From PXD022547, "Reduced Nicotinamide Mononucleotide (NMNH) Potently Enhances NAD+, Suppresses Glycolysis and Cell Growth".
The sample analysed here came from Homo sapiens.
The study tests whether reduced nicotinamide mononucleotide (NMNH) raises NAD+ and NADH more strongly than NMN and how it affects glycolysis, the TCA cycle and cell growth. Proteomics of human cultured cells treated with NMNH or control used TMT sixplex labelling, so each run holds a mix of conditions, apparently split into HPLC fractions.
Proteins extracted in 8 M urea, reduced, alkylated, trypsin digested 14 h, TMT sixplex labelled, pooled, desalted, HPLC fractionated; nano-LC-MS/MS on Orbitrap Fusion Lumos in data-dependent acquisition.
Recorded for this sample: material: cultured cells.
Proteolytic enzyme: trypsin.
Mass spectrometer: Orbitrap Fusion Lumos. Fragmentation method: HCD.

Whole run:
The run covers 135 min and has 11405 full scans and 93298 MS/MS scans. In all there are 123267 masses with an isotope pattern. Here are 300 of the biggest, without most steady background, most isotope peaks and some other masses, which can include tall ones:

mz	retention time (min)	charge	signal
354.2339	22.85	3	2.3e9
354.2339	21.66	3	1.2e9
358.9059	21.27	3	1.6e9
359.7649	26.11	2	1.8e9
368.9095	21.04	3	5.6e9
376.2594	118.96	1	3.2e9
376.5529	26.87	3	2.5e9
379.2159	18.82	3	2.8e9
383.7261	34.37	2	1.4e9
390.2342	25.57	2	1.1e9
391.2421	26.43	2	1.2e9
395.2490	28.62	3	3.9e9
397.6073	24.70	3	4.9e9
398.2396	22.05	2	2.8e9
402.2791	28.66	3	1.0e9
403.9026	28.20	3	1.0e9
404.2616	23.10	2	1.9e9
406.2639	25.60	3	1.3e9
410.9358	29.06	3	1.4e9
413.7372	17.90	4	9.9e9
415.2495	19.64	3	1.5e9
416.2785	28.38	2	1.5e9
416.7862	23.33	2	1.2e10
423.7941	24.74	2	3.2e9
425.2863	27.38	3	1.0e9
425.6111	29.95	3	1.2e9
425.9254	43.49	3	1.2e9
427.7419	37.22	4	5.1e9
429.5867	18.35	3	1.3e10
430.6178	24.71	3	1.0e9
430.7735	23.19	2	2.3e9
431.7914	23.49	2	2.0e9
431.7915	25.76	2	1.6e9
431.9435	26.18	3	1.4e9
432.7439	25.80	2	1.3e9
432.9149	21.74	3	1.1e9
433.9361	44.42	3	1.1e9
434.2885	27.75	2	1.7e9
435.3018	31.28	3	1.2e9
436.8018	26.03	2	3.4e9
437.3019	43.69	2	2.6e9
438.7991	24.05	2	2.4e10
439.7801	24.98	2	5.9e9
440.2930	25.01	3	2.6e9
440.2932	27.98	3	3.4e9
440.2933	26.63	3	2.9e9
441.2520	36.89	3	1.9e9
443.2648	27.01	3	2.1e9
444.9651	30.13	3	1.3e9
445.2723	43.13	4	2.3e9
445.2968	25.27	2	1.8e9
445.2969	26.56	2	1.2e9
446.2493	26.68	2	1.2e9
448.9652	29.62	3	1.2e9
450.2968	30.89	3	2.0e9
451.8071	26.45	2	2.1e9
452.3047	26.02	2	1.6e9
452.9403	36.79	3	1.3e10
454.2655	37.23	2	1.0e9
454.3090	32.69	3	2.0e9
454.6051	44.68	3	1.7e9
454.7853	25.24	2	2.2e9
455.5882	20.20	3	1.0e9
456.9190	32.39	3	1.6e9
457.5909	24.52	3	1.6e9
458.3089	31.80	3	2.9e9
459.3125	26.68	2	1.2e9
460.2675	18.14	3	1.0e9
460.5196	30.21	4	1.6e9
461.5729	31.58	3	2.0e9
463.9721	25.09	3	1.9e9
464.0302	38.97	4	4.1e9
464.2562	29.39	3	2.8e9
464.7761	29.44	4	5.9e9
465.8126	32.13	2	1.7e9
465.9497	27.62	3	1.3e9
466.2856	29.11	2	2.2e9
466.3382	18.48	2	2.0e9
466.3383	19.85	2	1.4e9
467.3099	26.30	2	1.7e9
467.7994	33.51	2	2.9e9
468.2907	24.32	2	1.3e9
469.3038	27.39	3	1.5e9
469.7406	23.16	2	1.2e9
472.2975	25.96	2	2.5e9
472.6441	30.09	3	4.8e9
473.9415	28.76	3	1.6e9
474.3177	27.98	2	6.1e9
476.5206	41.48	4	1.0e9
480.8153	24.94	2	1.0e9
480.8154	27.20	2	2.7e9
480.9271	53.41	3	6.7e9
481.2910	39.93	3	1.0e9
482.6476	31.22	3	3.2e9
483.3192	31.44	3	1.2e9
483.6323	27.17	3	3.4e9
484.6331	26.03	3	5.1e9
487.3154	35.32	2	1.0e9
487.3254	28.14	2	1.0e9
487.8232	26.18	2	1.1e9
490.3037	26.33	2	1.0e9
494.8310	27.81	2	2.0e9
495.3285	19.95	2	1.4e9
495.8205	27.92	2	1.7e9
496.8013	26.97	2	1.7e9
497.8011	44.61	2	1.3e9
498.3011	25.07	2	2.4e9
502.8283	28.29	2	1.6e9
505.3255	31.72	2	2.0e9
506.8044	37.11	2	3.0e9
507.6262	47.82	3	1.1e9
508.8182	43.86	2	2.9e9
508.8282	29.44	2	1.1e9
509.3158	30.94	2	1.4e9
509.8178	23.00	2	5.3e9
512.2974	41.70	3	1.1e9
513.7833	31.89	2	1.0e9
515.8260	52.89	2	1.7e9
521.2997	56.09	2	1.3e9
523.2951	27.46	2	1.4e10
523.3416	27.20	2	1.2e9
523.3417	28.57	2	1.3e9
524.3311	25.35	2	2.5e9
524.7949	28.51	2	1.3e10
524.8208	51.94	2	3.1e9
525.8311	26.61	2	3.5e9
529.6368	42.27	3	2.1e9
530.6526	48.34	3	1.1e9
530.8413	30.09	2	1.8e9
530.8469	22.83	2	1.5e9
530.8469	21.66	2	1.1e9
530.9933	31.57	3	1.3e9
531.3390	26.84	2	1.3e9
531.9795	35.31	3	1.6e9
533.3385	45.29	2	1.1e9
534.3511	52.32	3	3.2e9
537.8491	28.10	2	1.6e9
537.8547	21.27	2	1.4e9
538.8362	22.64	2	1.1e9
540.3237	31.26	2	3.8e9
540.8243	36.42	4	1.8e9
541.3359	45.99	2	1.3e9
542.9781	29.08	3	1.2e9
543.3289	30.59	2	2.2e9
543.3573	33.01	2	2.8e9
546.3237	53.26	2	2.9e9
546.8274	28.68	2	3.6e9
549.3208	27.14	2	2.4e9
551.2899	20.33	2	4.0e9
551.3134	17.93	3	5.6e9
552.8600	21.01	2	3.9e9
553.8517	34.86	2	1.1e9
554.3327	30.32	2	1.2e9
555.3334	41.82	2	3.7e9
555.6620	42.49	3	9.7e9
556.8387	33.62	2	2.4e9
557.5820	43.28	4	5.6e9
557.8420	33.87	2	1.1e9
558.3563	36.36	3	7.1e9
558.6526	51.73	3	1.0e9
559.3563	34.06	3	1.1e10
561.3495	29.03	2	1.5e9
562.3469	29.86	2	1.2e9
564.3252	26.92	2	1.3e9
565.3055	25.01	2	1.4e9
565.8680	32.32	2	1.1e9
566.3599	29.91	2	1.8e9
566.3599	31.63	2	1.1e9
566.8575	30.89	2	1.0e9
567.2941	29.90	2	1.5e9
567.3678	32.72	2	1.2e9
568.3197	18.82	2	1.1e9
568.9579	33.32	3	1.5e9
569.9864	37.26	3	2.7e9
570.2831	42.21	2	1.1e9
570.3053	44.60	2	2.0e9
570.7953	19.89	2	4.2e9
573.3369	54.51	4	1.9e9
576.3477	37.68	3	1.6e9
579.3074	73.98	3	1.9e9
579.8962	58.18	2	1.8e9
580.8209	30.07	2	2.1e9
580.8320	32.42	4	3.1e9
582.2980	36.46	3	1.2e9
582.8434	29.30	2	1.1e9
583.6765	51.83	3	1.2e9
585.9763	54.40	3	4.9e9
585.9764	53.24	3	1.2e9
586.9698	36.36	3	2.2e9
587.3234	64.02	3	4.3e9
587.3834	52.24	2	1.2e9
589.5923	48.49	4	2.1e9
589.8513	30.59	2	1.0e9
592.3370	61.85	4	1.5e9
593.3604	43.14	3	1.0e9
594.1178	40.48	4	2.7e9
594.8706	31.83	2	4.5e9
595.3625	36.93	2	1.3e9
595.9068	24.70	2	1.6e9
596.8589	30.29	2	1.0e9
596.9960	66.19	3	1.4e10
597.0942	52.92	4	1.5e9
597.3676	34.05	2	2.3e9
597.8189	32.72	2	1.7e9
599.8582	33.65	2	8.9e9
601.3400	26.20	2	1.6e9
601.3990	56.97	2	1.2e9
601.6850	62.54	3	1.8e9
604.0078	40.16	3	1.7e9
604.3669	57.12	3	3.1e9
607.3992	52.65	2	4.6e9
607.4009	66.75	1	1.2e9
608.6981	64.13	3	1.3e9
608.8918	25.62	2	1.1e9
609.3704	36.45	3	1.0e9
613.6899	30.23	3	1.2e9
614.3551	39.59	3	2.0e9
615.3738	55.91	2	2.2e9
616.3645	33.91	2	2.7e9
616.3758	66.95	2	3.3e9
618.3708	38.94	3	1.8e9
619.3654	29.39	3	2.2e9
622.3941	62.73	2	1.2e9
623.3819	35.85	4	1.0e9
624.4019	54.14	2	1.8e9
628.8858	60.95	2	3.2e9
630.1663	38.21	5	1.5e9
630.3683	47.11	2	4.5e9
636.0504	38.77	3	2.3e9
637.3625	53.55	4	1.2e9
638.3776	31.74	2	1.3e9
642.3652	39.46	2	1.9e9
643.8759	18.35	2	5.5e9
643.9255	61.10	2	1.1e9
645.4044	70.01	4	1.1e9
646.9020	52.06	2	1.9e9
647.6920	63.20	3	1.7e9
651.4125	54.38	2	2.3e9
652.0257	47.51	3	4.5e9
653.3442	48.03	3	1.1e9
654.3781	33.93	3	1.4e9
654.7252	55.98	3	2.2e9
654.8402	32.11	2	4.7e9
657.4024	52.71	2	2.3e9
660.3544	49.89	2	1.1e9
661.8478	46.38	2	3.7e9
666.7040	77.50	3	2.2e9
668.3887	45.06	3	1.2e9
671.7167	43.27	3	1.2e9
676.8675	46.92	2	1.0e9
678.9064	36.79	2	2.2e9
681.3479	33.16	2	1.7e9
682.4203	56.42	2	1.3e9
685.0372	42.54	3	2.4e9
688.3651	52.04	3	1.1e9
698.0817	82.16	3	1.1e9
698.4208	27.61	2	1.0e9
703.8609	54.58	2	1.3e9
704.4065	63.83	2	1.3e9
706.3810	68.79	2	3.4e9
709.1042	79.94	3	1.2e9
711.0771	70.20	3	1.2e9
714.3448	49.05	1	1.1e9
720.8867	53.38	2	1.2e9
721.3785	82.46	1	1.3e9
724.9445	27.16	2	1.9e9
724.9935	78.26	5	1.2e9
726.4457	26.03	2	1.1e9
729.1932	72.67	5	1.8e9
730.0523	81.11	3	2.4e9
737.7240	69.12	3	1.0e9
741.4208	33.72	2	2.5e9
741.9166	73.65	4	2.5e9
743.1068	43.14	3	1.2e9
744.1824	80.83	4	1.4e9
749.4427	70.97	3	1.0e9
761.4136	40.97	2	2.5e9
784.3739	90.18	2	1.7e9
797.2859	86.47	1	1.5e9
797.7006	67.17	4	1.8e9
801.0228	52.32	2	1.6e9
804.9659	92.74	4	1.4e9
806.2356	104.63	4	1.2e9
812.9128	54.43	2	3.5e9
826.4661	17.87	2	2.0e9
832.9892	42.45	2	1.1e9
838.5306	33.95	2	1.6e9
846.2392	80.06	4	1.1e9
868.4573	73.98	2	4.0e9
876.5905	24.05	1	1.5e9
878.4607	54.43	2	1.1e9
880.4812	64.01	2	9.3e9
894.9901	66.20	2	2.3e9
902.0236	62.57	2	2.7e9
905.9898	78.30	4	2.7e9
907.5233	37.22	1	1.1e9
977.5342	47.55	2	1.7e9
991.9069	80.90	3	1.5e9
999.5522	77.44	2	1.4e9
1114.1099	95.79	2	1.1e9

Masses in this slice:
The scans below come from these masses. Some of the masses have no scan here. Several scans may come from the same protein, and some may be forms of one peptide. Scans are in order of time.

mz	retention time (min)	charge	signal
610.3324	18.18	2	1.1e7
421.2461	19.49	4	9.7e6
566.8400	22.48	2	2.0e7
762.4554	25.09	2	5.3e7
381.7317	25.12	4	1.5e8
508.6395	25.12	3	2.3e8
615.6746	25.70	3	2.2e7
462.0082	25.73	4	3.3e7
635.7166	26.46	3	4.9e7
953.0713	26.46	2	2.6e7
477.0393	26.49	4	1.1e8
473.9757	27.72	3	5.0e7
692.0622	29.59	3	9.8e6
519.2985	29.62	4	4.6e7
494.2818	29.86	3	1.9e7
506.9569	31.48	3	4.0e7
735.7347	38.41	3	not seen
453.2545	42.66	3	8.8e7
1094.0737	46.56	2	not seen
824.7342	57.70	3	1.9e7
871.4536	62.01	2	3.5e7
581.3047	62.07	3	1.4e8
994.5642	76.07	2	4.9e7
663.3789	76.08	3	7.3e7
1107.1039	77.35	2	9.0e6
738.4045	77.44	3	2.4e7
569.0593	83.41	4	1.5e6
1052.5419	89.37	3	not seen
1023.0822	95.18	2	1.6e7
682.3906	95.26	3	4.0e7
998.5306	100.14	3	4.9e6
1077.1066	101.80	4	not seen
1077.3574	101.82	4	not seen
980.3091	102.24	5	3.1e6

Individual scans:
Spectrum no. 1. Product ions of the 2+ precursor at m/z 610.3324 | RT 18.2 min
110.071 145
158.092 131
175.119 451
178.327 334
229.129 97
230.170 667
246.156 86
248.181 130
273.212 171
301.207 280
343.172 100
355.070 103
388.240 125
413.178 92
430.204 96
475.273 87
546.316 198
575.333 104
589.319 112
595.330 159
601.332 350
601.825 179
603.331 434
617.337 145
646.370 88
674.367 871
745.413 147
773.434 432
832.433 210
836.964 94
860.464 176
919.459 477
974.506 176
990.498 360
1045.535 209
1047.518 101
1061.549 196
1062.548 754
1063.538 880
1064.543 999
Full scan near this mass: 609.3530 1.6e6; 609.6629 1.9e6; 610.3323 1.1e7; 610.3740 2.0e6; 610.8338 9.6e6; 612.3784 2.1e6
Identified fragments: 158.092 (y1-NH3) | 175.119 (y1) | 229.129 (y2-NH3) | 230.170 (tag ion) | 246.156 (y2) | 273.212 (a1) | 301.207 (b1) | 343.172 (y3-NH3) | 388.240 (b2) | 430.204 (y4-NH3) | 475.273 (b3) | 575.333 (a4) | 601.332 (p-H2O++) | 601.825 (p-NH3++) | 603.331 (b4) | 617.337 (y6) | 646.370 (a5) | 674.367 (b5) | 773.434 (b6) | 832.433 (y8) | 860.464 (b7) | 919.459 (y9) | 974.506 (b8)
Peptide: [TMT6plex]-ASSQAVSNAR (confidence 99%)
Source protein: Glyoxalase domain-containing protein 4 (GLOD4, Q9HC38)

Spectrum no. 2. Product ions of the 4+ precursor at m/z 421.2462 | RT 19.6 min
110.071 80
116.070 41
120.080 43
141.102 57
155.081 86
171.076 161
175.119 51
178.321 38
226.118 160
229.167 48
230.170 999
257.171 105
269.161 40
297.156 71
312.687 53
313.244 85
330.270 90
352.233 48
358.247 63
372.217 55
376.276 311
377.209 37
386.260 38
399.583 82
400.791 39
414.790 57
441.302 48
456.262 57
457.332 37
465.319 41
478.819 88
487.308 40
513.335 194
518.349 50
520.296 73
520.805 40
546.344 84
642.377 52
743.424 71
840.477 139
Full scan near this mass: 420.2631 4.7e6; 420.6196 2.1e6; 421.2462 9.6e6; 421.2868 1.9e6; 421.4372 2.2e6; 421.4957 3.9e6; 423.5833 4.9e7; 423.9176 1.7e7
Identified fragments: 110.071 (imm(H)) | 171.076 (b2-H2O) | 226.118 (int. PGA) | 230.170 (tag ion) | 257.171 (y2++) | 297.156 (int. PGAA) | 312.687 (y3-H2O++) | 372.217 (y4++) | 376.276 (y1) | 456.262 (y6++) | 513.335 (y2) | 518.349 (a3) | 520.296 (y8++) | 520.805 (b9++) | 546.344 (b3) | 642.377 (y3) | 743.424 (y4) | 840.477 (y5)
Peptide: STK[TMT6plex]PGAAPTEHK[TMT6plex] (confidence 99%)
Source protein: Cell cycle and apoptosis regulator protein 2 (CCAR2, Q8N163)

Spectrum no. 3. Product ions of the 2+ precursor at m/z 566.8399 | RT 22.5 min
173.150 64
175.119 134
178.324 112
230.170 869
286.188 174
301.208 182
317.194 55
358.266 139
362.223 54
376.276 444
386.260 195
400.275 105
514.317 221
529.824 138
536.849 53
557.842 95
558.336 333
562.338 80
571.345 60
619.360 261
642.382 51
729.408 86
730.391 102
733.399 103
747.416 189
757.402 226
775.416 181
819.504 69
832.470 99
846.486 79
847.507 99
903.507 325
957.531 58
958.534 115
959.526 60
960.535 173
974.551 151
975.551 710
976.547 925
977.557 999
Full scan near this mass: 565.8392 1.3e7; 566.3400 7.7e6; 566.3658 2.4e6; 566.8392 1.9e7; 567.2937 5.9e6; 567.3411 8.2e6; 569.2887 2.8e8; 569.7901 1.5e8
Identified fragments: 230.170 (tag ion) | 358.266 (a2) | 376.276 (y1) | 386.260 (b2) | 514.317 (b3) | 562.338 (y3) | 571.345 (b4) | 619.360 (y4) | 729.408 (y5-H2O) | 730.391 (y5-NH3) | 747.416 (y5) | 757.402 (b6) | 846.486 (y6)
Peptide: [TMT6plex]-GVQGGEK[TMT6plex] (confidence 85%)
Source protein: Testis-specific Y-encoded-like protein 1 (TSPYL1, Q9H0U9)

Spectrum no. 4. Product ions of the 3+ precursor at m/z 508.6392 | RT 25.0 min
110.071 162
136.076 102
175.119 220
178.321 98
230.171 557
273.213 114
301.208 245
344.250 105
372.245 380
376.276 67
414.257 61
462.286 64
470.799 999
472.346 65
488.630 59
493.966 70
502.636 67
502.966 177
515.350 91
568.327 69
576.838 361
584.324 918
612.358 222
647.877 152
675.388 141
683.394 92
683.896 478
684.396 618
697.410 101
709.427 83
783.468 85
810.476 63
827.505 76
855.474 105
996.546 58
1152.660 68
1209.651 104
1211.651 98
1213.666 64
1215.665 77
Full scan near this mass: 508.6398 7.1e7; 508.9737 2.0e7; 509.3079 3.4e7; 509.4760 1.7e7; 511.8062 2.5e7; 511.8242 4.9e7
Identified fragments: 110.071 (imm(H)) | 175.119 (y1) | 230.171 (tag ion) | 273.213 (a1) | 301.208 (b1) | 344.250 (a2) | 372.245 (b2) | 414.257 (y5++) | 462.286 (y6-NH3++) | 470.799 (y6++) | 502.636 (p-H2O+++) | 502.966 (p-NH3+++) | 515.350 (y2-NH3) | 568.327 (y8-NH3++) | 576.838 (y8++) | 584.324 (b4) | 612.358 (y9++) | 697.410 (b5) | 709.427 (y4-NH3) | 810.476 (y5-NH3) | 827.505 (y5) | 855.474 (b7) | 1152.660 (y8)
Peptide: [TMT6plex]-AAPDITGHK[TMT6plex]R (confidence 99%)
Source protein: Neuroplastin (NPTN, Q9Y639)

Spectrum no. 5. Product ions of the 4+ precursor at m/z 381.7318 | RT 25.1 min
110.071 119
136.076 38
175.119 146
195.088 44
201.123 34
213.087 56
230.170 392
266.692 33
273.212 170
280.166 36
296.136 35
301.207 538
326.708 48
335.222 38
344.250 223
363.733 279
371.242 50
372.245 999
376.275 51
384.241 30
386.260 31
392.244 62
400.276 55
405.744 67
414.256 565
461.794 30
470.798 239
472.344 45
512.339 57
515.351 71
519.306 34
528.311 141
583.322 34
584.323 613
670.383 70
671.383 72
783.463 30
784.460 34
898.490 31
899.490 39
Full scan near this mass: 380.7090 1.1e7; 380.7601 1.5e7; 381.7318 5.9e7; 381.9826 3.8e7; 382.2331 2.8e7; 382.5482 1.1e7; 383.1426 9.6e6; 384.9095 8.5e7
The same neutral mass as scan 4, in a different charge state and at about the same time. Recurring here: scan 4's b1, b2, b4, y1, y5++ and y6++.
Identified fragments: 110.071 (imm(H)) | 175.119 (y1) | 195.088 (int. GH) | 213.087 (int. PD) | 230.170 (tag ion) | 266.692 (y2++) | 273.212 (a1) | 296.136 (int. TGH) | 301.207 (b1) | 326.708 (y3-NH3++) | 335.222 (y3++) | 344.250 (a2) | 363.733 (y4++) | 372.245 (b2) | 405.744 (y5-NH3++) | 414.256 (y5++) | 461.794 (y6-H2O++) | 470.798 (y6++) | 515.351 (y2-NH3) | 519.306 (y7-H2O++) | 528.311 (y7++) | 584.323 (b4)
Peptide: [TMT6plex]-AAPDITGHK[TMT6plex]R (confidence 99%)
Source protein: Neuroplastin (NPTN, Q9Y639)

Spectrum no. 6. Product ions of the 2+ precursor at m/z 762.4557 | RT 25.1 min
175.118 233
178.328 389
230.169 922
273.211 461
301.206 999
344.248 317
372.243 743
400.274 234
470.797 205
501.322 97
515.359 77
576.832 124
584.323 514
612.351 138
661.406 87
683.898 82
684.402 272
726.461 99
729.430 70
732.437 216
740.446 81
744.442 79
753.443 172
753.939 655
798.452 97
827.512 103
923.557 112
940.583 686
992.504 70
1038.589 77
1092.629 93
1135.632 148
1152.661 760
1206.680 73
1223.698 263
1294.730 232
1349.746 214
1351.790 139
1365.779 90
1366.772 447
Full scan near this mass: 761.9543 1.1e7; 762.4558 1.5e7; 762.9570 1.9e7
The same neutral mass as scan 4, at another charge and at about the same time. Shared peaks include scan 4's b2, b4, y1, y5, y6++, y8, y8++ and y9++.
Identified fragments: 175.118 (y1) | 230.169 (tag ion) | 273.211 (a1) | 301.206 (b1) | 344.248 (a2) | 372.243 (b2) | 470.797 (y6++) | 576.832 (y8++) | 584.323 (b4) | 612.351 (y9++) | 726.461 (y4) | 753.443 (p-H2O++) | 753.939 (p-NH3++) | 798.452 (b6) | 827.512 (y5) | 923.557 (y6-NH3) | 940.583 (y6) | 1038.589 (y7-NH3) | 1135.632 (y8-NH3) | 1152.661 (y8) | 1206.680 (y9-NH3) | 1223.698 (y9)
Peptide: [TMT6plex]-AAPDITGHK[TMT6plex]R (confidence 99%)
Source protein: Neuroplastin (NPTN, Q9Y639)

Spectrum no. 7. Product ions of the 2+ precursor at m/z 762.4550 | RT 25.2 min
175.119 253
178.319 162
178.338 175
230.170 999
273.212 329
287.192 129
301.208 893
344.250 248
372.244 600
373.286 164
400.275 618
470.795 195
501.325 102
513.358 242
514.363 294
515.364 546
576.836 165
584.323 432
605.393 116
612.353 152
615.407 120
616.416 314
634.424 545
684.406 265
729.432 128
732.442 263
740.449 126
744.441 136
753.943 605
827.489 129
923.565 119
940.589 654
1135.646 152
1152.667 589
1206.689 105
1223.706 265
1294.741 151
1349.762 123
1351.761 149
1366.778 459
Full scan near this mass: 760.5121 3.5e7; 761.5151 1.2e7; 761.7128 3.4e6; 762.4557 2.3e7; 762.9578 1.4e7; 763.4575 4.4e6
The same neutral mass as scan 4, in a different charge state and at about the same time. Shared peaks include scan 4's b1, b2, b4, y1, y6++, y8, y8++ and y9++.
Identified fragments: 175.119 (y1) | 230.170 (tag ion) | 273.212 (a1) | 301.208 (b1) | 344.250 (a2) | 372.244 (b2) | 470.795 (y6++) | 514.363 (y2-H2O) | 576.836 (y8++) | 584.323 (b4) | 612.353 (y9++) | 753.943 (p-NH3++) | 923.565 (y6-NH3) | 940.589 (y6) | 1135.646 (y8-NH3) | 1152.667 (y8) | 1223.706 (y9)
Peptide: [TMT6plex]-AAPDITGHK[TMT6plex]R (confidence 98%)
Source protein: Neuroplastin (NPTN, Q9Y639)

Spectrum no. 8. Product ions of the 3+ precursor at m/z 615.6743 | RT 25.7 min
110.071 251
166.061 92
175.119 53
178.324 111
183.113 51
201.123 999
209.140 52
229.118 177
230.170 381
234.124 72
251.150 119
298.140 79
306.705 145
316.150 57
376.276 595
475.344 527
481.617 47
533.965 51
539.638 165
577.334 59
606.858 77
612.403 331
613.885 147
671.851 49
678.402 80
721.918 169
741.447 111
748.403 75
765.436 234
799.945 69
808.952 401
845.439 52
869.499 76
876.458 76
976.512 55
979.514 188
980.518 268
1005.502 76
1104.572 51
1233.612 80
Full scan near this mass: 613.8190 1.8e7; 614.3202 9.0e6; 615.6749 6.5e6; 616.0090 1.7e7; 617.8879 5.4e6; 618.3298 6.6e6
Identified fragments: 110.071 (imm(H)) | 201.123 (a2) | 229.118 (b2) | 230.170 (tag ion) | 298.140 (b3-H2O) | 306.705 (y3++) | 316.150 (b3) | 376.276 (y1) | 475.344 (y2) | 539.638 (y10+++) | 577.334 (y11+++) | 612.403 (y3) | 613.885 (y6++) | 678.402 (y7++) | 721.918 (y8++) | 741.447 (y4) | 765.436 (y9++) | 799.945 (y10-H2O++) | 808.952 (y10++) | 869.499 (y5) | 976.512 (b7) | 1104.572 (b8) | 1233.612 (b9)
Peptide: DLSSSEK[TMT6plex]QEHVK[TMT6plex] (confidence 99%)
Source protein: Dynactin subunit 1 (DCTN1, Q14203)

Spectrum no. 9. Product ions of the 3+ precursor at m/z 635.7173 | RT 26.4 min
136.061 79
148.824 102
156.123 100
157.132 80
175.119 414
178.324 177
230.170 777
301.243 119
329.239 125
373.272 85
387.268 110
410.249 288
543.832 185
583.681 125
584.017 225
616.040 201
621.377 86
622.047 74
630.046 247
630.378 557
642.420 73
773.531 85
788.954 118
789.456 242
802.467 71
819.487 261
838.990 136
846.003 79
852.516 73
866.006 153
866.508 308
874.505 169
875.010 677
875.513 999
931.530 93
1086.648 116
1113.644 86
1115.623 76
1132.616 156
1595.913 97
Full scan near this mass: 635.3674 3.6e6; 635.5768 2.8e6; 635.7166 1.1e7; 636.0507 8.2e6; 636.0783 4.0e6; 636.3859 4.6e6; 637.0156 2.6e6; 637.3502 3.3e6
Identified fragments: 175.119 (y1) | 230.170 (tag ion) | 301.243 (a1) | 329.239 (b1) | 387.268 (b3++) | 410.249 (y5++) | 543.832 (b6++) | 630.046 (p-NH3+++) | 773.531 (b3) | 788.954 (y10++) | 802.467 (y5-NH3) | 819.487 (y5) | 866.006 (b10++) | 866.508 (b10++ isotope) | 1086.648 (b6) | 1132.616 (y8)
Peptide: [TMT6plex]-VSK[TMT6plex]PTDSK[TMT6plex]AER (confidence 90%)
Source protein: Aspartate--tRNA ligase, mitochondrial (DARS2, Q6PI48)

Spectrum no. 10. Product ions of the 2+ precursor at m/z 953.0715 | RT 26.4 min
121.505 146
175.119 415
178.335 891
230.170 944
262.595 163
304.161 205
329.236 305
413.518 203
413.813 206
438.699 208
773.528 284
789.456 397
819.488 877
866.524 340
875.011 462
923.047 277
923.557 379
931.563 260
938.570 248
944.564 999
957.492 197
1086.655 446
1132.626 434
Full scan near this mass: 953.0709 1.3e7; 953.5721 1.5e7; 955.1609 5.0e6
Same neutral mass as scan 9, at another charge and at about the same time. The peaks in common include that scan's b1, b3, b6, y1 and y5.
Identified fragments: 175.119 (y1) | 230.170 (tag ion) | 304.161 (y2) | 329.236 (b1) | 773.528 (b3) | 819.488 (y5) | 944.564 (p-NH3++) | 1086.655 (b6)
Peptide: [TMT6plex]-VSK[TMT6plex]PTDSK[TMT6plex]AER (confidence 99%)
Source protein: Aspartate--tRNA ligase, mitochondrial (DARS2, Q6PI48)

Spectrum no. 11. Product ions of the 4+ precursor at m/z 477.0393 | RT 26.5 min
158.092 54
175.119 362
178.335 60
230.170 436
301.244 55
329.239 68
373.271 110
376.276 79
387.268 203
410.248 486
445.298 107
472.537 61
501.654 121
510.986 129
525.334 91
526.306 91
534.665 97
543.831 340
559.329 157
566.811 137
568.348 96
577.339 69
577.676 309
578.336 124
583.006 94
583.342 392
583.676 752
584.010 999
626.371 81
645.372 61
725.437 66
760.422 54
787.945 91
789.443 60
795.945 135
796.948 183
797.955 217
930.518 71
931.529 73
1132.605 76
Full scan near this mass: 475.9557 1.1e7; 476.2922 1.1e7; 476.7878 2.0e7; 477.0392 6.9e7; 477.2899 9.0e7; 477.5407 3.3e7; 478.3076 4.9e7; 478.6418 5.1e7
The same neutral mass as scan 9, at another charge and at about the same time. Shared peaks include scan 9's b1, b3++, b6++, y1, y5++ and y8.
Identified fragments: 158.092 (y1-NH3) | 175.119 (y1) | 230.170 (tag ion) | 301.244 (a1) | 329.239 (b1) | 387.268 (b3++) | 410.248 (y5++) | 472.537 (p-H2O++++) | 510.986 (b8+++) | 526.306 (y10+++) | 534.665 (b9+++) | 543.831 (b6++) | 566.811 (y8++) | 577.676 (b10+++) | 578.336 (b7-H2O++) | 645.372 (int. SK[TMT6plex]AE) | 1132.605 (y8)
Peptide: [TMT6plex]-VSK[TMT6plex]PTDSK[TMT6plex]AER (confidence 99%)
Source protein: Aspartate--tRNA ligase, mitochondrial (DARS2, Q6PI48)

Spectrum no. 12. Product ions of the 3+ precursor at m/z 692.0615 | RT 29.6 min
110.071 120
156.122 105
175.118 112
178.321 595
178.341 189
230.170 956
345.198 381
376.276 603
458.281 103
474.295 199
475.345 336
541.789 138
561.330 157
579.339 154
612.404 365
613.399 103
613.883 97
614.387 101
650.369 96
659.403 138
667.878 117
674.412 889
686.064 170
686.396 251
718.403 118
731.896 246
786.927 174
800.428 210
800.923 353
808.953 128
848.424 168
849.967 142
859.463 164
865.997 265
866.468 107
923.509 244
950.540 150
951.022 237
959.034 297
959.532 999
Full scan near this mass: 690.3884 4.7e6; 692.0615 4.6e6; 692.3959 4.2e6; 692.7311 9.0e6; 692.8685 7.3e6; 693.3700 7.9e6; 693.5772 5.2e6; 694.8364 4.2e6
Compared with scan 8, this peptide measures about 229.16 Da heavier. The peaks in common include that scan's y1, y2, y3, y6++ and y10++. Shifted by that mass: scan 8's b2 to 458.281.
Identified fragments: 110.071 (imm(H)) | 230.170 (tag ion) | 345.198 (b1) | 376.276 (y1) | 458.281 (b2) | 475.345 (y2) | 612.404 (y3) | 613.883 (y6++) | 614.387 (y6++ isotope) | 686.064 (p-H2O+++) | 686.396 (p-NH3+++) | 731.896 (b9++) | 800.428 (b10++) | 800.923 (b10++ isotope) | 808.953 (y10++) | 848.424 (b6) | 849.967 (b11++)
Peptide: [TMT6plex]-DLSSSEK[TMT6plex]QEHVK[TMT6plex] (confidence 99%)
Source protein: Dynactin subunit 1 (DCTN1, Q14203)

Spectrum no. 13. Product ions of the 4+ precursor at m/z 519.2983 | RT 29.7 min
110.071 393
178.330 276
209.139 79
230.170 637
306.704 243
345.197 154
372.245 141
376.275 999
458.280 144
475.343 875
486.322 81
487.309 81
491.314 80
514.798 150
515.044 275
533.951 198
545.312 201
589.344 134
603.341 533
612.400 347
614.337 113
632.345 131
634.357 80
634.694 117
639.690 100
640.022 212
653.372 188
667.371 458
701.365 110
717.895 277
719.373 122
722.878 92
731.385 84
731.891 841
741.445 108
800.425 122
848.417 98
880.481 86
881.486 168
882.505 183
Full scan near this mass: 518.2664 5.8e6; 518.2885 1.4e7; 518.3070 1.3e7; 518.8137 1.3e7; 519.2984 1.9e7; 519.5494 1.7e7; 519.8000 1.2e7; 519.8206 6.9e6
The same neutral mass as scan 12, in a different charge state and at about the same time. Recurring here: scan 12's b1, b2, b6, b9++, b10++, y1, y2 and y3.
Identified fragments: 110.071 (imm(H)) | 230.170 (tag ion) | 306.704 (y3++) | 345.197 (b1) | 376.275 (y1) | 458.280 (b2) | 475.343 (y2) | 486.322 (int. K[TMT6plex]Q) | 487.309 (int. EK[TMT6plex]) | 514.798 (p-H2O++++) | 515.044 (p-NH3++++) | 533.951 (b10+++) | 545.312 (b3) | 603.341 (b7++) | 612.400 (y3) | 614.337 (b4-H2O) | 632.345 (b4) | 667.371 (b8++) | 701.365 (b5-H2O) | 719.373 (b5) | 731.891 (b9++) | 741.445 (y4) | 800.425 (b10++) | 848.417 (b6)
Peptide: [TMT6plex]-DLSSSEK[TMT6plex]QEHVK[TMT6plex] (confidence 99%)
Source protein: Dynactin subunit 1 (DCTN1, Q14203)

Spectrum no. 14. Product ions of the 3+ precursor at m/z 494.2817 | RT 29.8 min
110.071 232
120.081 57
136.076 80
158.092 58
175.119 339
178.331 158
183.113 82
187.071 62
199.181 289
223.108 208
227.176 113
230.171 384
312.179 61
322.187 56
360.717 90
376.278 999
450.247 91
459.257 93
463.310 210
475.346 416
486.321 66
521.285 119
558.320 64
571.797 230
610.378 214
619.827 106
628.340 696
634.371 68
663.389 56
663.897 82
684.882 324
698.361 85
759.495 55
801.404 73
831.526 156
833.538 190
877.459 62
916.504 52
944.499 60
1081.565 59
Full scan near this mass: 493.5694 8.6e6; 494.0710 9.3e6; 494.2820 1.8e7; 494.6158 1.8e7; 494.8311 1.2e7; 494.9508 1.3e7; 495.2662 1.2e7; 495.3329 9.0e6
Identified fragments: 110.071 (imm(H)) | 230.171 (tag ion) | 322.187 (int. IHA) | 376.278 (y1) | 450.247 (b4) | 475.346 (y2) | 521.285 (b5) | 634.371 (b6) | 877.459 (b9)
Peptide: AQIHALEGGEVK[TMT6plex] (confidence 99%)
Source protein: DNA ligase 1 (LIG1, P18858)

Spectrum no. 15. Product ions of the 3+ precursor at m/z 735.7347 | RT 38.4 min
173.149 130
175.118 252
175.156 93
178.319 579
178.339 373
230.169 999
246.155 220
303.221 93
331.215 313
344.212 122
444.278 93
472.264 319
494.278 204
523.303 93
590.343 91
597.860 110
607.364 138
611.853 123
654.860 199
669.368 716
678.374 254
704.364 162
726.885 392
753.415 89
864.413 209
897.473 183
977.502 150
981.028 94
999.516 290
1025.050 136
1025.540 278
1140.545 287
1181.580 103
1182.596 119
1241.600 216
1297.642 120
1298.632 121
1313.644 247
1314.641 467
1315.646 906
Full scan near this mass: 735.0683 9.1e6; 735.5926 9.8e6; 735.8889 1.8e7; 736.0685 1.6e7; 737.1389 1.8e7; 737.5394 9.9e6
Identified fragments: 175.118 (y1) | 230.169 (tag ion) | 246.155 (y2) | 590.343 (b7++) | 654.860 (b8++) | 897.473 (y8)
Peptide: [TMT6plex]-GASTFK[TMT6plex]EEPQTVPEAR (confidence 70%)
Source protein: Transcription factor JunB (JUNB, P17275), if the peptide is right

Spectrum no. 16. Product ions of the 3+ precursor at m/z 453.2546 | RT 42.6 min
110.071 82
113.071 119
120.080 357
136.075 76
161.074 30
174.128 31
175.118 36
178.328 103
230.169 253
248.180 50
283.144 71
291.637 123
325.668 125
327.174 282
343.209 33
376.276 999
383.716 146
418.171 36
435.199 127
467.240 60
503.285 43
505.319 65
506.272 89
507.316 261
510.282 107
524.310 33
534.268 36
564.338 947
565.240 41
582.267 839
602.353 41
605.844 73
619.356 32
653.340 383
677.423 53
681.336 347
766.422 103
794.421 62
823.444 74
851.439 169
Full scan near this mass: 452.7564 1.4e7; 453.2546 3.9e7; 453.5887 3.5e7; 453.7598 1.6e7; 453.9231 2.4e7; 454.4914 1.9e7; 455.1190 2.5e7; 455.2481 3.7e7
Identified fragments: 120.080 (imm(F)) | 136.075 (imm(Y)) | 230.169 (tag ion) | 283.144 (a2) | 291.637 (b4++) | 376.276 (y1) | 435.199 (int. YRD) | 467.240 (b3) | 507.316 (y2) | 524.310 (y7++) | 534.268 (int. YRDV) | 564.338 (y3) | 565.240 (b4-NH3) | 582.267 (b4) | 605.844 (y8++) | 653.340 (a5) | 677.423 (y4) | 681.336 (b5) | 766.422 (a6) | 794.421 (b6) | 823.444 (a7) | 851.439 (b7)
Peptide: FYRDVLGMK[TMT6plex] (confidence 99%)
Source protein: Glyoxalase domain-containing protein 4 (GLOD4, Q9HC38)

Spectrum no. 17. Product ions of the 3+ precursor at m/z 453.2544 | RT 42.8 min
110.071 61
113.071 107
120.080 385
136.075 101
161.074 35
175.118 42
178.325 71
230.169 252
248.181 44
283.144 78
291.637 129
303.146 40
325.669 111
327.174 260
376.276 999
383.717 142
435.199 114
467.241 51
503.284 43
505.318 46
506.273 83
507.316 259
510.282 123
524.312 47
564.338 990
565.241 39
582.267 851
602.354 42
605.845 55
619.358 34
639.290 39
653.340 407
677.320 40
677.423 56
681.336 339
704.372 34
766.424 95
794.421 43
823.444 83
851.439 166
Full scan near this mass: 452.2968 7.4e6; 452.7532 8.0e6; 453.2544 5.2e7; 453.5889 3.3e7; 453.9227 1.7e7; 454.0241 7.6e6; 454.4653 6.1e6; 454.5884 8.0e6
The same precursor as scan 16 and at about the same time. The peaks in common include scan 16's b6, b7, y1, y2, y3, y4, y7++ and y8++.
Identified fragments: 120.080 (imm(F)) | 136.075 (imm(Y)) | 230.169 (tag ion) | 283.144 (a2) | 291.637 (b4++) | 376.276 (y1) | 435.199 (int. YRD) | 467.241 (b3) | 507.316 (y2) | 524.312 (y7++) | 564.338 (y3) | 565.241 (b4-NH3) | 582.267 (b4) | 605.845 (y8++) | 653.340 (a5) | 677.423 (y4) | 681.336 (b5) | 766.424 (a6) | 794.421 (b6) | 823.444 (a7) | 851.439 (b7)
Peptide: FYRDVLGMK[TMT6plex] (confidence 99%)
Source protein: Glyoxalase domain-containing protein 4 (GLOD4, Q9HC38)

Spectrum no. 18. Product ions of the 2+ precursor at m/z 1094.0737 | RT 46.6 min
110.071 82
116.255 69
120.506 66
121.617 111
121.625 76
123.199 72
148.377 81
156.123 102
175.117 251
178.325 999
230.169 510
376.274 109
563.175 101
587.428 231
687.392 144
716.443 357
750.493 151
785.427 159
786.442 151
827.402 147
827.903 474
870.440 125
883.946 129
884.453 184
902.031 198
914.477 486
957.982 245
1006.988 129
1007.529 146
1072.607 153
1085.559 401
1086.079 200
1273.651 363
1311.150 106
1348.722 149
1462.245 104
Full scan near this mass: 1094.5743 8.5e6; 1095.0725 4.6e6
Identified fragments: 110.071 (imm(H)) | 175.117 (y1) | 230.169 (tag ion) | 587.428 (b1) | 750.493 (b2) | 785.427 (y7) | 827.402 (b10++) | 883.946 (b11++) | 884.453 (b11++ isotope) | 914.477 (y8) | 1085.559 (p-NH3++) | 1273.651 (b6)
Peptide: [TMT6plex]-K[TMT6plex]YFTC[Carbamidomethyl]DEGHGIFVR (confidence 99%)
Source protein: Dynactin subunit 1 (DCTN1, Q14203)

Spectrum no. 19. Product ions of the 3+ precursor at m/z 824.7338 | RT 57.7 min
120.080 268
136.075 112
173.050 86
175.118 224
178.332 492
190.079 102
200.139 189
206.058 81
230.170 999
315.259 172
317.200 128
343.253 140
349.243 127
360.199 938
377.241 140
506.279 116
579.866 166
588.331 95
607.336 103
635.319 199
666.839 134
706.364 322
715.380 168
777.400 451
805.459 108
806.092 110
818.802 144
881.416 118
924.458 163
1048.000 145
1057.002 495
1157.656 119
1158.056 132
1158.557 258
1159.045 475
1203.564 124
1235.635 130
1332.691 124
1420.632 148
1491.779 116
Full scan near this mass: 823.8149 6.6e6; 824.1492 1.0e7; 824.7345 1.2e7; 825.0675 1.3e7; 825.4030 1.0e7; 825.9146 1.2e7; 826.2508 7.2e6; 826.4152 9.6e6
Identified fragments: 120.080 (imm(F)) | 136.075 (imm(Y)) | 175.118 (y1) | 230.170 (tag ion) | 349.243 (a1) | 360.199 (y3) | 377.241 (b1) | 506.279 (b2) | 607.336 (a3) | 635.319 (b3) | 706.364 (b4) | 777.400 (b5) | 924.458 (b6) | 1048.000 (b13-H2O++) | 1057.002 (b13++)
Peptide: [TMT6plex]-FEEAAFTC[Carbamidomethyl]EYK[TMT6plex]YDGQR (confidence 99%)
Source protein: DNA ligase 1 (LIG1, P18858)

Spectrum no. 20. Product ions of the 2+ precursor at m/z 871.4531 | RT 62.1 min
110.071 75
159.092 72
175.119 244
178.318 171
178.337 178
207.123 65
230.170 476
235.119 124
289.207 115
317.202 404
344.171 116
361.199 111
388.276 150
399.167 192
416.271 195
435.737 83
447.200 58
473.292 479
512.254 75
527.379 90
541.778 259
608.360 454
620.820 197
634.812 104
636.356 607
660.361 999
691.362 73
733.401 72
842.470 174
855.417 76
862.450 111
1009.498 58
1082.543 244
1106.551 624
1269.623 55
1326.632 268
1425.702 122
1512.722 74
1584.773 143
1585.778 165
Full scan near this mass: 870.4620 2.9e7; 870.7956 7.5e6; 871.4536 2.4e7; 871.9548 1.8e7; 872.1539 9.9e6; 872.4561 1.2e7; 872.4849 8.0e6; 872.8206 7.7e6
Identified fragments: 110.071 (imm(H)) | 159.092 (imm(W)) | 175.119 (y1) | 207.123 (int. PH-CO) | 230.170 (tag ion) | 235.119 (int. PH) | 289.207 (a1) | 317.202 (b1) | 344.171 (y2-NH3) | 361.199 (y2) | 388.276 (a2) | 399.167 (int. PDW) | 416.271 (b2) | 435.737 (b6++) | 447.200 (int. PHPD) | 473.292 (b3) | 541.778 (b8++) | 608.360 (a4) | 634.812 (b9++) | 636.356 (b4) | 660.361 (y4) | 691.362 (b10++) | 733.401 (b5) | 855.417 (y6-NH3) | 862.450 (p-H2O++) | 1009.498 (y7) | 1082.543 (b8) | 1106.551 (y8) | 1269.623 (y9) | 1326.632 (y10) | 1425.702 (y11)
Peptide: [TMT6plex]-SVGYPHPDWIWR (confidence 99%)
Source protein: Neuroplastin (NPTN, Q9Y639)

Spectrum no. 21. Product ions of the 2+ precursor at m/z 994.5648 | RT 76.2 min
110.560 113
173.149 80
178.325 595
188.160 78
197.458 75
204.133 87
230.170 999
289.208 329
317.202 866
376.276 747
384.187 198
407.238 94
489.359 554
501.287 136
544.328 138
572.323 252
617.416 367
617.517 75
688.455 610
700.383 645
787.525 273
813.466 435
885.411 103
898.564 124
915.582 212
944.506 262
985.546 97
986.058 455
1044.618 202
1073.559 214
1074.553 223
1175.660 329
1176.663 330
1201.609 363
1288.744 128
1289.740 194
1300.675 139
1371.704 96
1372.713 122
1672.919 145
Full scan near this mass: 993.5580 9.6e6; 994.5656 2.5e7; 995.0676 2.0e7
Identified fragments: 230.170 (tag ion) | 289.208 (a1) | 317.202 (b1) | 376.276 (y1) | 384.187 (int. PSAQ) | 489.359 (y2) | 501.287 (b3) | 544.328 (a4) | 572.323 (b4) | 617.416 (y3) | 688.455 (y4) | 700.383 (b5) | 787.525 (y5) | 813.466 (b6) | 898.564 (y6-NH3) | 915.582 (y6) | 944.506 (b7) | 986.058 (p-NH3++) | 1044.618 (y7) | 1073.559 (b8) | 1175.660 (y8) | 1176.663 (y8 isotope) | 1201.609 (b9) | 1288.744 (y9) | 1289.740 (y9 isotope) | 1300.675 (b10) | 1371.704 (b11) | 1372.713 (b11 isotope)
Peptide: [TMT6plex]-SPSAQLMEQVAQLK[TMT6plex] (confidence 99%)
Source protein: Dynactin subunit 1 (DCTN1, Q14203)

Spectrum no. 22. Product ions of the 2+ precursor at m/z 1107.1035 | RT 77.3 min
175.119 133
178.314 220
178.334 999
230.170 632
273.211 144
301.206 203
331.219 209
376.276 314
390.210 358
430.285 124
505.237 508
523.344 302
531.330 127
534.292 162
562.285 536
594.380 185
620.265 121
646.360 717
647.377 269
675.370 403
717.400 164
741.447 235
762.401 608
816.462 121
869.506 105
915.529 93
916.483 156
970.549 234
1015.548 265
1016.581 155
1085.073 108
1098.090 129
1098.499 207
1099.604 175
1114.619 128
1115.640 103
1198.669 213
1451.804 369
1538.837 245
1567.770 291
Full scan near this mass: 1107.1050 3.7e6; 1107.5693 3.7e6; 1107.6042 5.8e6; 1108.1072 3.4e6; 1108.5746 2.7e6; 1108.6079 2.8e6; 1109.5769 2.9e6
Identified fragments: 230.170 (tag ion) | 273.211 (a1) | 301.206 (b1) | 376.276 (y1) | 523.344 (y2) | 534.292 (a3) | 562.285 (b3) | 594.380 (y3) | 647.377 (a4) | 675.370 (b4) | 717.400 (y11-H2O++) | 741.447 (y4) | 762.401 (b5) | 869.506 (y5) | 916.483 (b7) | 970.549 (y6) | 1015.548 (b8) | 1098.090 (p-H2O++) | 1099.604 (y7) | 1114.619 (b9) | 1198.669 (y8) | 1451.804 (y11) | 1538.837 (y12)
Peptide: [TMT6plex]-ATC[Carbamidomethyl]ISPGVVETQFAFK[TMT6plex] (confidence 99%)
Source protein: Dehydrogenase/reductase SDR family member 11 (DHRS11, Q6UWP2)

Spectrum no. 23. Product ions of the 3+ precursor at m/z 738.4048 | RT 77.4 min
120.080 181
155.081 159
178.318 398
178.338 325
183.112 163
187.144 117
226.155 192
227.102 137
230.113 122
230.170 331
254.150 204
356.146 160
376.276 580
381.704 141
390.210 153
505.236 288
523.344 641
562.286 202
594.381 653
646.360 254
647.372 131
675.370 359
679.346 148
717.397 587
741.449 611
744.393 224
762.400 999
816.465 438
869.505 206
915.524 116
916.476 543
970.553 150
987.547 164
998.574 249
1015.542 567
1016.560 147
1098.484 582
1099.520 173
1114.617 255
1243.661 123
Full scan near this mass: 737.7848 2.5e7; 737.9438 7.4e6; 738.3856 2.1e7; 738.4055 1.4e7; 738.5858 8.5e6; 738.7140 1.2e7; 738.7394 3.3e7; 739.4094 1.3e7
The same neutral mass as scan 22, at another charge and at about the same time. Shared peaks include that scan's b8, b9, y1, y2, y3, y4, y5 and y6.
Identified fragments: 120.080 (imm(F)) | 155.081 (int. PG) | 230.113 (int. TQ) | 230.170 (tag ion) | 254.150 (int. PGV) | 376.276 (y1) | 523.344 (y2) | 562.286 (b3) | 594.381 (y3) | 647.372 (a4) | 675.370 (b4) | 717.397 (y11-H2O++) | 741.449 (y4) | 744.393 (b5-H2O) | 762.400 (b5) | 869.505 (y5) | 916.476 (b7) | 970.553 (y6) | 987.547 (a8) | 1015.542 (b8) | 1114.617 (b9) | 1243.661 (b10)
Peptide: [TMT6plex]-ATC[Carbamidomethyl]ISPGVVETQFAFK[TMT6plex] (confidence 99%)
Source protein: Dehydrogenase/reductase SDR family member 11 (DHRS11, Q6UWP2)

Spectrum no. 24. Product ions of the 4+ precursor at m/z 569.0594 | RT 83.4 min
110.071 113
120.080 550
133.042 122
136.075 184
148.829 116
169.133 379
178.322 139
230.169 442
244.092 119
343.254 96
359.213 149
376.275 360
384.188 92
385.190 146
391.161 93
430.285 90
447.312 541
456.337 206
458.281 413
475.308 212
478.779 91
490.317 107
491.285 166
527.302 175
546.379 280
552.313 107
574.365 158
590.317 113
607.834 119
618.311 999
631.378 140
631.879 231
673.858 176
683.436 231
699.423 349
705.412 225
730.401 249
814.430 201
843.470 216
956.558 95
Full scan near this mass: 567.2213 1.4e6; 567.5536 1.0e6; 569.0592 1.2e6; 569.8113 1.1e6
Identified fragments: 110.071 (imm(H)) | 120.080 (imm(F)) | 133.042 (imm(C(cam))) | 230.169 (tag ion) | 244.092 (int. DQ) | 359.213 (b1) | 376.275 (y1) | 391.161 (int. DQF) | 430.285 (a2) | 447.312 (y2) | 458.281 (b2) | 478.779 (y6++) | 546.379 (y3) | 552.313 (y7++) | 590.317 (a3) | 607.834 (y8-NH3++) | 618.311 (b3) | 673.858 (y9++) | 683.436 (y4) | 730.401 (y10++) | 814.430 (b5) | 843.470 (y5) | 956.558 (y6)
Peptide: [TMT6plex]-EVC[Carbamidomethyl]PVLDQFLC[Carbamidomethyl]HVAK[TMT6plex] (confidence 99%)
Source protein: Serine/threonine-protein phosphatase 4 regulatory subunit 2 (PPP4R2, Q9NY27)

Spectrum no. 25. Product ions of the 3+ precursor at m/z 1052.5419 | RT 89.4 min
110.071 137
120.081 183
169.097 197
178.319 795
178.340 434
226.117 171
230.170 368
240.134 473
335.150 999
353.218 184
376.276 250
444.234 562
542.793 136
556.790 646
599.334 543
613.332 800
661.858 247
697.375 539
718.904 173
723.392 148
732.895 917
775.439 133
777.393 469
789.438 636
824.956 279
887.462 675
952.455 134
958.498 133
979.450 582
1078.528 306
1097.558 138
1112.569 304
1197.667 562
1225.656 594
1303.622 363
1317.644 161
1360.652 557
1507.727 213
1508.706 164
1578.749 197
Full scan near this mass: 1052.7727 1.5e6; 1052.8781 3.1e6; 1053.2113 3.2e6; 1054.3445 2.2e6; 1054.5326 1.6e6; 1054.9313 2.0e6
Identified fragments: 120.081 (imm(F)) | 169.097 (int. AP) | 226.117 (int. PQ) | 230.170 (tag ion) | 240.134 (int. PAA) | 335.150 (y2) | 353.218 (int. IPAA) | 444.234 (b6++) | 556.790 (b9++) | 613.332 (b10++) | 661.858 (b11++) | 697.375 (b12++) | 732.895 (b13++) | 777.393 (y6) | 789.438 (b14++) | 824.956 (b15++) | 887.462 (b6) | 958.498 (b7) | 979.450 (y8) | 1078.528 (y9) | 1112.569 (b9) | 1197.667 (a10) | 1225.656 (b10) | 1303.622 (y11) | 1360.652 (y12) | 1507.727 (y13) | 1578.749 (y14)
Peptide: [TMT6plex]-RMPGTDAPGIPAALAFGPQVSDTLLDC[Carbamidomethyl]R (confidence 99%)
Source protein: Dynactin subunit 1 (DCTN1, Q14203)

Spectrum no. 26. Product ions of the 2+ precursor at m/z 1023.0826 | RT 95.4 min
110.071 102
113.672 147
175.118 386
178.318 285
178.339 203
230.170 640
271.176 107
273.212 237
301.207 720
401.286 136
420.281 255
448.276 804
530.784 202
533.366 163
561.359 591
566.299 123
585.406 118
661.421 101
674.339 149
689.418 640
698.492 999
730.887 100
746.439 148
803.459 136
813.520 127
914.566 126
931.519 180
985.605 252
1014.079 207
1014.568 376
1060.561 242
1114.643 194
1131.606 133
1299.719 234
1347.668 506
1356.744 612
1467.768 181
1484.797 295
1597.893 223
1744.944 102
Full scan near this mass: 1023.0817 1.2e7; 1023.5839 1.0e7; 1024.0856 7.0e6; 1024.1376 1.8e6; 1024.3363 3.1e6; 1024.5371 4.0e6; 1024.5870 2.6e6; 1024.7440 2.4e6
Identified fragments: 175.118 (y1) | 230.170 (tag ion) | 271.176 (y2-NH3) | 273.212 (a1) | 301.207 (b1) | 401.286 (y3) | 420.281 (a2) | 448.276 (b2) | 533.366 (a3) | 561.359 (b3) | 585.406 (y5) | 661.421 (a4) | 689.418 (b4) | 698.492 (y6) | 746.439 (b5) | 803.459 (b6) | 813.520 (y7) | 914.566 (y8) | 931.519 (b7) | 985.605 (y9) | 1014.079 (p-H2O++) | 1014.568 (p-NH3++) | 1060.561 (b8) | 1114.643 (y10) | 1131.606 (b9) | 1299.719 (y12) | 1347.668 (b11) | 1356.744 (y13) | 1467.768 (y14-NH3) | 1484.797 (y14) | 1597.893 (y15) | 1744.944 (y16)
Peptide: [TMT6plex]-AFLQGGQEATDIALLLR (confidence 99%)
Source protein: Dynactin subunit 1 (DCTN1, Q14203)

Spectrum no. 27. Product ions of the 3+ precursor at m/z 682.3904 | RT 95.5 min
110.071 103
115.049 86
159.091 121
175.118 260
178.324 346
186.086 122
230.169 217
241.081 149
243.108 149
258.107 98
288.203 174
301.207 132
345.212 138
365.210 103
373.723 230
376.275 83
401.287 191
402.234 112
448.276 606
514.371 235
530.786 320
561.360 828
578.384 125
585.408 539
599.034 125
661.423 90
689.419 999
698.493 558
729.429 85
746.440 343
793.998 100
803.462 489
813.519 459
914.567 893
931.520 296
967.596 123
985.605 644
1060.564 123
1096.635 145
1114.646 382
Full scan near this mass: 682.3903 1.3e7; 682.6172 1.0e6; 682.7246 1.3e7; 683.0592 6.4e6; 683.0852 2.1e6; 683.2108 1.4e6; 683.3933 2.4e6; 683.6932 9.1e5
Same neutral mass as scan 26, at another charge and at about the same time. Recurring here: that scan's y1, y3, y5, y6, y7, y8, y9 and y10.
Identified fragments: 115.049 (int. GG) | 175.118 (y1) | 186.086 (int. QG) | 230.169 (tag ion) | 243.108 (int. QGG) | 258.107 (int. QE) | 288.203 (y2) | 301.207 (b1) | 401.287 (y3) | 448.276 (b2) | 514.371 (y4) | 561.360 (b3) | 585.408 (y5) | 661.423 (a4) | 689.419 (b4) | 698.493 (y6) | 746.440 (b5) | 803.462 (b6) | 813.519 (y7) | 914.567 (y8) | 931.520 (b7) | 967.596 (y9-H2O) | 985.605 (y9) | 1060.564 (b8) | 1096.635 (y10-H2O) | 1114.646 (y10)
Peptide: [TMT6plex]-AFLQGGQEATDIALLLR (confidence 99%)
Source protein: Dynactin subunit 1 (DCTN1, Q14203)

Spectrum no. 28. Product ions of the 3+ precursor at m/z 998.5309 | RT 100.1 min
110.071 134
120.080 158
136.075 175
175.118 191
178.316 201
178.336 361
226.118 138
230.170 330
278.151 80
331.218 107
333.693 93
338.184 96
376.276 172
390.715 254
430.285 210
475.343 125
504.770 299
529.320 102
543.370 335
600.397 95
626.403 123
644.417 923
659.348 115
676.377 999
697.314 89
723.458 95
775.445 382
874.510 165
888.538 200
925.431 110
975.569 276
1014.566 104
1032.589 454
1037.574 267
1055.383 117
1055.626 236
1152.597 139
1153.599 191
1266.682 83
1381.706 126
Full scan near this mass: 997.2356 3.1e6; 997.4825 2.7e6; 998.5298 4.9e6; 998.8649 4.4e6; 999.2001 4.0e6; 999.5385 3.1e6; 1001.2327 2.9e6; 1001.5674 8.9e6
Identified fragments: 120.080 (imm(F)) | 136.075 (imm(Y)) | 175.118 (y1) | 226.118 (int. PQ) | 230.170 (tag ion) | 331.218 (b1) | 338.184 (y2) | 430.285 (b2) | 543.370 (b3) | 626.403 (b4-H2O) | 644.417 (b4) | 659.348 (y5-NH3) | 676.377 (y5) | 723.458 (b5-H2O) | 775.445 (y6) | 874.510 (y7) | 888.538 (b6) | 975.569 (b7) | 1032.589 (b8) | 1037.574 (y8) | 1152.597 (y9) | 1153.599 (y9 isotope)
Peptide: [TMT6plex]-TVLTPFSGPPTSQADLDYVVPQIYR (confidence 99%)
Source protein: GPI ethanolamine phosphate transferase 3, catalytic subunit (PIGO, Q8TEQ8)

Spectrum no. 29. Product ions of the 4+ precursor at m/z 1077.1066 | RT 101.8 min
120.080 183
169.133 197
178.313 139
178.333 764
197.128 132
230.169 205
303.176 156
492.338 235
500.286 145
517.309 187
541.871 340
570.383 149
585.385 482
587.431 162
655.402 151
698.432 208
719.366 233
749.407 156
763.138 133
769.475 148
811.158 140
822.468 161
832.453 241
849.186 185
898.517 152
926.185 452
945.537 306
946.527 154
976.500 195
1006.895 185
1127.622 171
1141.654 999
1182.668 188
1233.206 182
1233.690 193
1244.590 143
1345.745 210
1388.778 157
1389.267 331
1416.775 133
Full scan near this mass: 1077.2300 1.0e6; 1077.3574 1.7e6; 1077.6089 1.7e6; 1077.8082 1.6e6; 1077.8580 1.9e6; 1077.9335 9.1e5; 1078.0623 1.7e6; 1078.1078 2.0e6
Identified fragments: 120.080 (imm(F)) | 169.133 (int. PV-CO) | 197.128 (int. PV) | 230.169 (tag ion) | 492.338 (b5++) | 500.286 (y5-NH3) | 517.309 (y5) | 541.871 (b6++) | 585.385 (b7++) | 587.431 (b1) | 698.432 (b9++) | 719.366 (y7) | 822.468 (b19+++) | 832.453 (y8) | 926.185 (b22+++) | 945.537 (y9) | 1141.654 (y11) | 1182.668 (b18++) | 1233.206 (b19++) | 1345.745 (y13) | 1388.778 (b22++) | 1416.775 (y14)
Peptide: [TMT6plex]-K[TMT6plex]PVSIVSPEPGTTRDVLETPVDLAGFPVLLSDTAGLR (confidence 90%)
Source protein: 5-taurinomethyluridine-[tRNA] synthase subunit GTPB3, mitochondrial (GTPBP3, Q969Y2)

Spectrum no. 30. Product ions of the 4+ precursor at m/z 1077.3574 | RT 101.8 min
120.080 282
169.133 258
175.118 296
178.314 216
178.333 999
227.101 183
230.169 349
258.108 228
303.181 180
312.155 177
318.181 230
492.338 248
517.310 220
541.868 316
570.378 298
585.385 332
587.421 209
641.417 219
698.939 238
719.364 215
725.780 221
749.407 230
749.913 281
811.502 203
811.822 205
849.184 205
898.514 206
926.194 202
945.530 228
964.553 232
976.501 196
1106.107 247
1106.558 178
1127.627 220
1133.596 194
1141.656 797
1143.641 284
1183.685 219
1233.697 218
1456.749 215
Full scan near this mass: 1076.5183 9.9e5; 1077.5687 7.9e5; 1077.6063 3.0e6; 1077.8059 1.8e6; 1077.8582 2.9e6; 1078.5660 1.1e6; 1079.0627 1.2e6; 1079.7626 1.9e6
Identified fragments: 120.080 (imm(F)) | 175.118 (y1) | 230.169 (tag ion) | 312.155 (int. PVD) | 492.338 (b5++) | 517.310 (y5) | 541.868 (b6++) | 585.385 (b7++) | 587.421 (b1) | 719.364 (y7) | 926.194 (b22+++) | 945.530 (y9) | 1141.656 (y11)
Peptide: [TMT6plex]-K[TMT6plex]PVSIVSPEPGTTRDVLETPVDLAGFPVLLSDTAGLR picked at isotope +1 (confidence 90%)
Source protein: 5-taurinomethyluridine-[tRNA] synthase subunit GTPB3, mitochondrial (GTPBP3, Q969Y2)

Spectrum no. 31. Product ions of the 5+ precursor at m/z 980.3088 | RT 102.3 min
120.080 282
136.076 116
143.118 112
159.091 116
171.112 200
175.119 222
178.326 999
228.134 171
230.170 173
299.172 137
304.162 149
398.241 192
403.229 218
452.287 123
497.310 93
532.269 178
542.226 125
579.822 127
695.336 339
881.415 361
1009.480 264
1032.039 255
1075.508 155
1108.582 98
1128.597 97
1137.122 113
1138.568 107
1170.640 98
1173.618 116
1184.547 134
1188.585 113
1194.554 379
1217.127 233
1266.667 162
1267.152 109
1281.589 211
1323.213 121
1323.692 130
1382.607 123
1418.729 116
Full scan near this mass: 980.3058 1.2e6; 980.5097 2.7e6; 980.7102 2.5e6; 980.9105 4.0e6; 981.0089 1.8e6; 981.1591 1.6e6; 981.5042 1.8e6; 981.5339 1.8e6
Identified fragments: 120.080 (imm(F)) | 136.076 (imm(Y)) | 143.118 (a2) | 159.091 (imm(W)) | 171.112 (b2) | 175.119 (y1) | 228.134 (int. LN) | 230.170 (tag ion) | 299.172 (int. ALN) | 304.162 (y2) | 398.241 (b4) | 403.229 (y3) | 497.310 (b5) | 532.269 (y4) | 695.336 (y5) | 881.415 (y6) | 1009.480 (y7) | 1170.640 (b18-NH3++) | 1194.554 (y9) | 1281.589 (y10) | 1323.692 (y30+++)
Peptide: VALNVSC[Carbamidomethyl]ANLLDK[TMT6plex]DIGSK[TMT6plex]SDPLC[Carbamidomethyl]VLFLNTSGQQWYEVER (confidence 90%)
Source protein: Copine-3 (CPNE3, O75131)

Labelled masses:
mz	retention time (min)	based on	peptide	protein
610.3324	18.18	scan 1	[TMT6plex]-ASSQAVSNAR	GLOD4
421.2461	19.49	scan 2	STK[TMT6plex]PGAAPTEHK[TMT6plex]	CCAR2
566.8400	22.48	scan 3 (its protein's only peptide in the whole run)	[TMT6plex]-GVQGGEK[TMT6plex]	TSPYL1 (rests on one peptide)
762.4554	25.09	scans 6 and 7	[TMT6plex]-AAPDITGHK[TMT6plex]R	NPTN
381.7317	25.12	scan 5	[TMT6plex]-AAPDITGHK[TMT6plex]R	NPTN
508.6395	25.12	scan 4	[TMT6plex]-AAPDITGHK[TMT6plex]R	NPTN
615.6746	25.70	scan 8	DLSSSEK[TMT6plex]QEHVK[TMT6plex]	DCTN1
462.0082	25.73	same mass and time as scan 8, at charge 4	DLSSSEK[TMT6plex]QEHVK[TMT6plex]	DCTN1
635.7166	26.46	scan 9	[TMT6plex]-VSK[TMT6plex]PTDSK[TMT6plex]AER	DARS2
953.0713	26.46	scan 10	[TMT6plex]-VSK[TMT6plex]PTDSK[TMT6plex]AER	DARS2
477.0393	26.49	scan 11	[TMT6plex]-VSK[TMT6plex]PTDSK[TMT6plex]AER	DARS2
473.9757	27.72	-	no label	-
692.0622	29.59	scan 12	[TMT6plex]-DLSSSEK[TMT6plex]QEHVK[TMT6plex]	DCTN1
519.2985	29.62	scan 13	[TMT6plex]-DLSSSEK[TMT6plex]QEHVK[TMT6plex]	DCTN1
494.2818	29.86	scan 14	AQIHALEGGEVK[TMT6plex]	LIG1
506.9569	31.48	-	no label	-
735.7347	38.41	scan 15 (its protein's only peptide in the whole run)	[TMT6plex]-GASTFK[TMT6plex]EEPQTVPEAR (uncertain)	JUNB, if the peptide is right (rests on one peptide)
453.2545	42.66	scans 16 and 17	FYRDVLGMK[TMT6plex]	GLOD4
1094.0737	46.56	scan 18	[TMT6plex]-K[TMT6plex]YFTC[Carbamidomethyl]DEGHGIFVR	DCTN1
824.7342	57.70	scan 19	[TMT6plex]-FEEAAFTC[Carbamidomethyl]EYK[TMT6plex]YDGQR	LIG1
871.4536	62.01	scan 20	[TMT6plex]-SVGYPHPDWIWR	NPTN
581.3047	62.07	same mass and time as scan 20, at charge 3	[TMT6plex]-SVGYPHPDWIWR	NPTN
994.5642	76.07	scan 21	[TMT6plex]-SPSAQLMEQVAQLK[TMT6plex]	DCTN1
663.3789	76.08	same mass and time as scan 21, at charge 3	[TMT6plex]-SPSAQLMEQVAQLK[TMT6plex]	DCTN1
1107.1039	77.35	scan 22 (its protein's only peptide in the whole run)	[TMT6plex]-ATC[Carbamidomethyl]ISPGVVETQFAFK[TMT6plex]	DHRS11 (rests on one peptide)
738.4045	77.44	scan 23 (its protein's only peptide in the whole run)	[TMT6plex]-ATC[Carbamidomethyl]ISPGVVETQFAFK[TMT6plex]	DHRS11 (rests on one peptide)
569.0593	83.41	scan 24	[TMT6plex]-EVC[Carbamidomethyl]PVLDQFLC[Carbamidomethyl]HVAK[TMT6plex]	PPP4R2
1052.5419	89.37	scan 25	[TMT6plex]-RMPGTDAPGIPAALAFGPQVSDTLLDC[Carbamidomethyl]R	DCTN1
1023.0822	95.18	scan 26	[TMT6plex]-AFLQGGQEATDIALLLR	DCTN1
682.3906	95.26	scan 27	[TMT6plex]-AFLQGGQEATDIALLLR	DCTN1
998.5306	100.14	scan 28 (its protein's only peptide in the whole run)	[TMT6plex]-TVLTPFSGPPTSQADLDYVVPQIYR	PIGO (rests on one peptide)
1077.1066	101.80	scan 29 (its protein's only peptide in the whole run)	[TMT6plex]-K[TMT6plex]PVSIVSPEPGTTRDVLETPVDLAGFPVLLSDTAGLR	GTPBP3 (rests on one peptide)
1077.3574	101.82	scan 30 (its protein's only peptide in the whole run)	[TMT6plex]-K[TMT6plex]PVSIVSPEPGTTRDVLETPVDLAGFPVLLSDTAGLR picked at isotope +1	GTPBP3 (rests on one peptide)
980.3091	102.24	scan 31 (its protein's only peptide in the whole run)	VALNVSC[Carbamidomethyl]ANLLDK[TMT6plex]DIGSK[TMT6plex]SDPLC[Carbamidomethyl]VLFLNTSGQQWYEVER	CPNE3 (rests on one peptide)

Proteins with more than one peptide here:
- Scans 1, 16 and 17: 2 peptides of Glyoxalase domain-containing protein 4 (GLOD4, Q9HC38). These scans cover residues 22-30 and 107-116 of its 313 residues.
- Scans 4, 5, 6, 7 and 20: 2 peptides of Neuroplastin (NPTN, Q9Y639). These scans cover residues 236-245 and 261-272 of its 398 residues.
- Scans 8, 12, 13, 18, 21, 25, 26 and 27: 5 peptides of Dynactin subunit 1 (DCTN1, Q14203). These scans cover residues 77-90, 379-390, 769-785, 804-831 and 1180-1193 of its 1278 residues.
- Scans 14 and 19: 2 peptides of DNA ligase 1 (LIG1, P18858). These scans cover residues 558-585 of its 919 residues.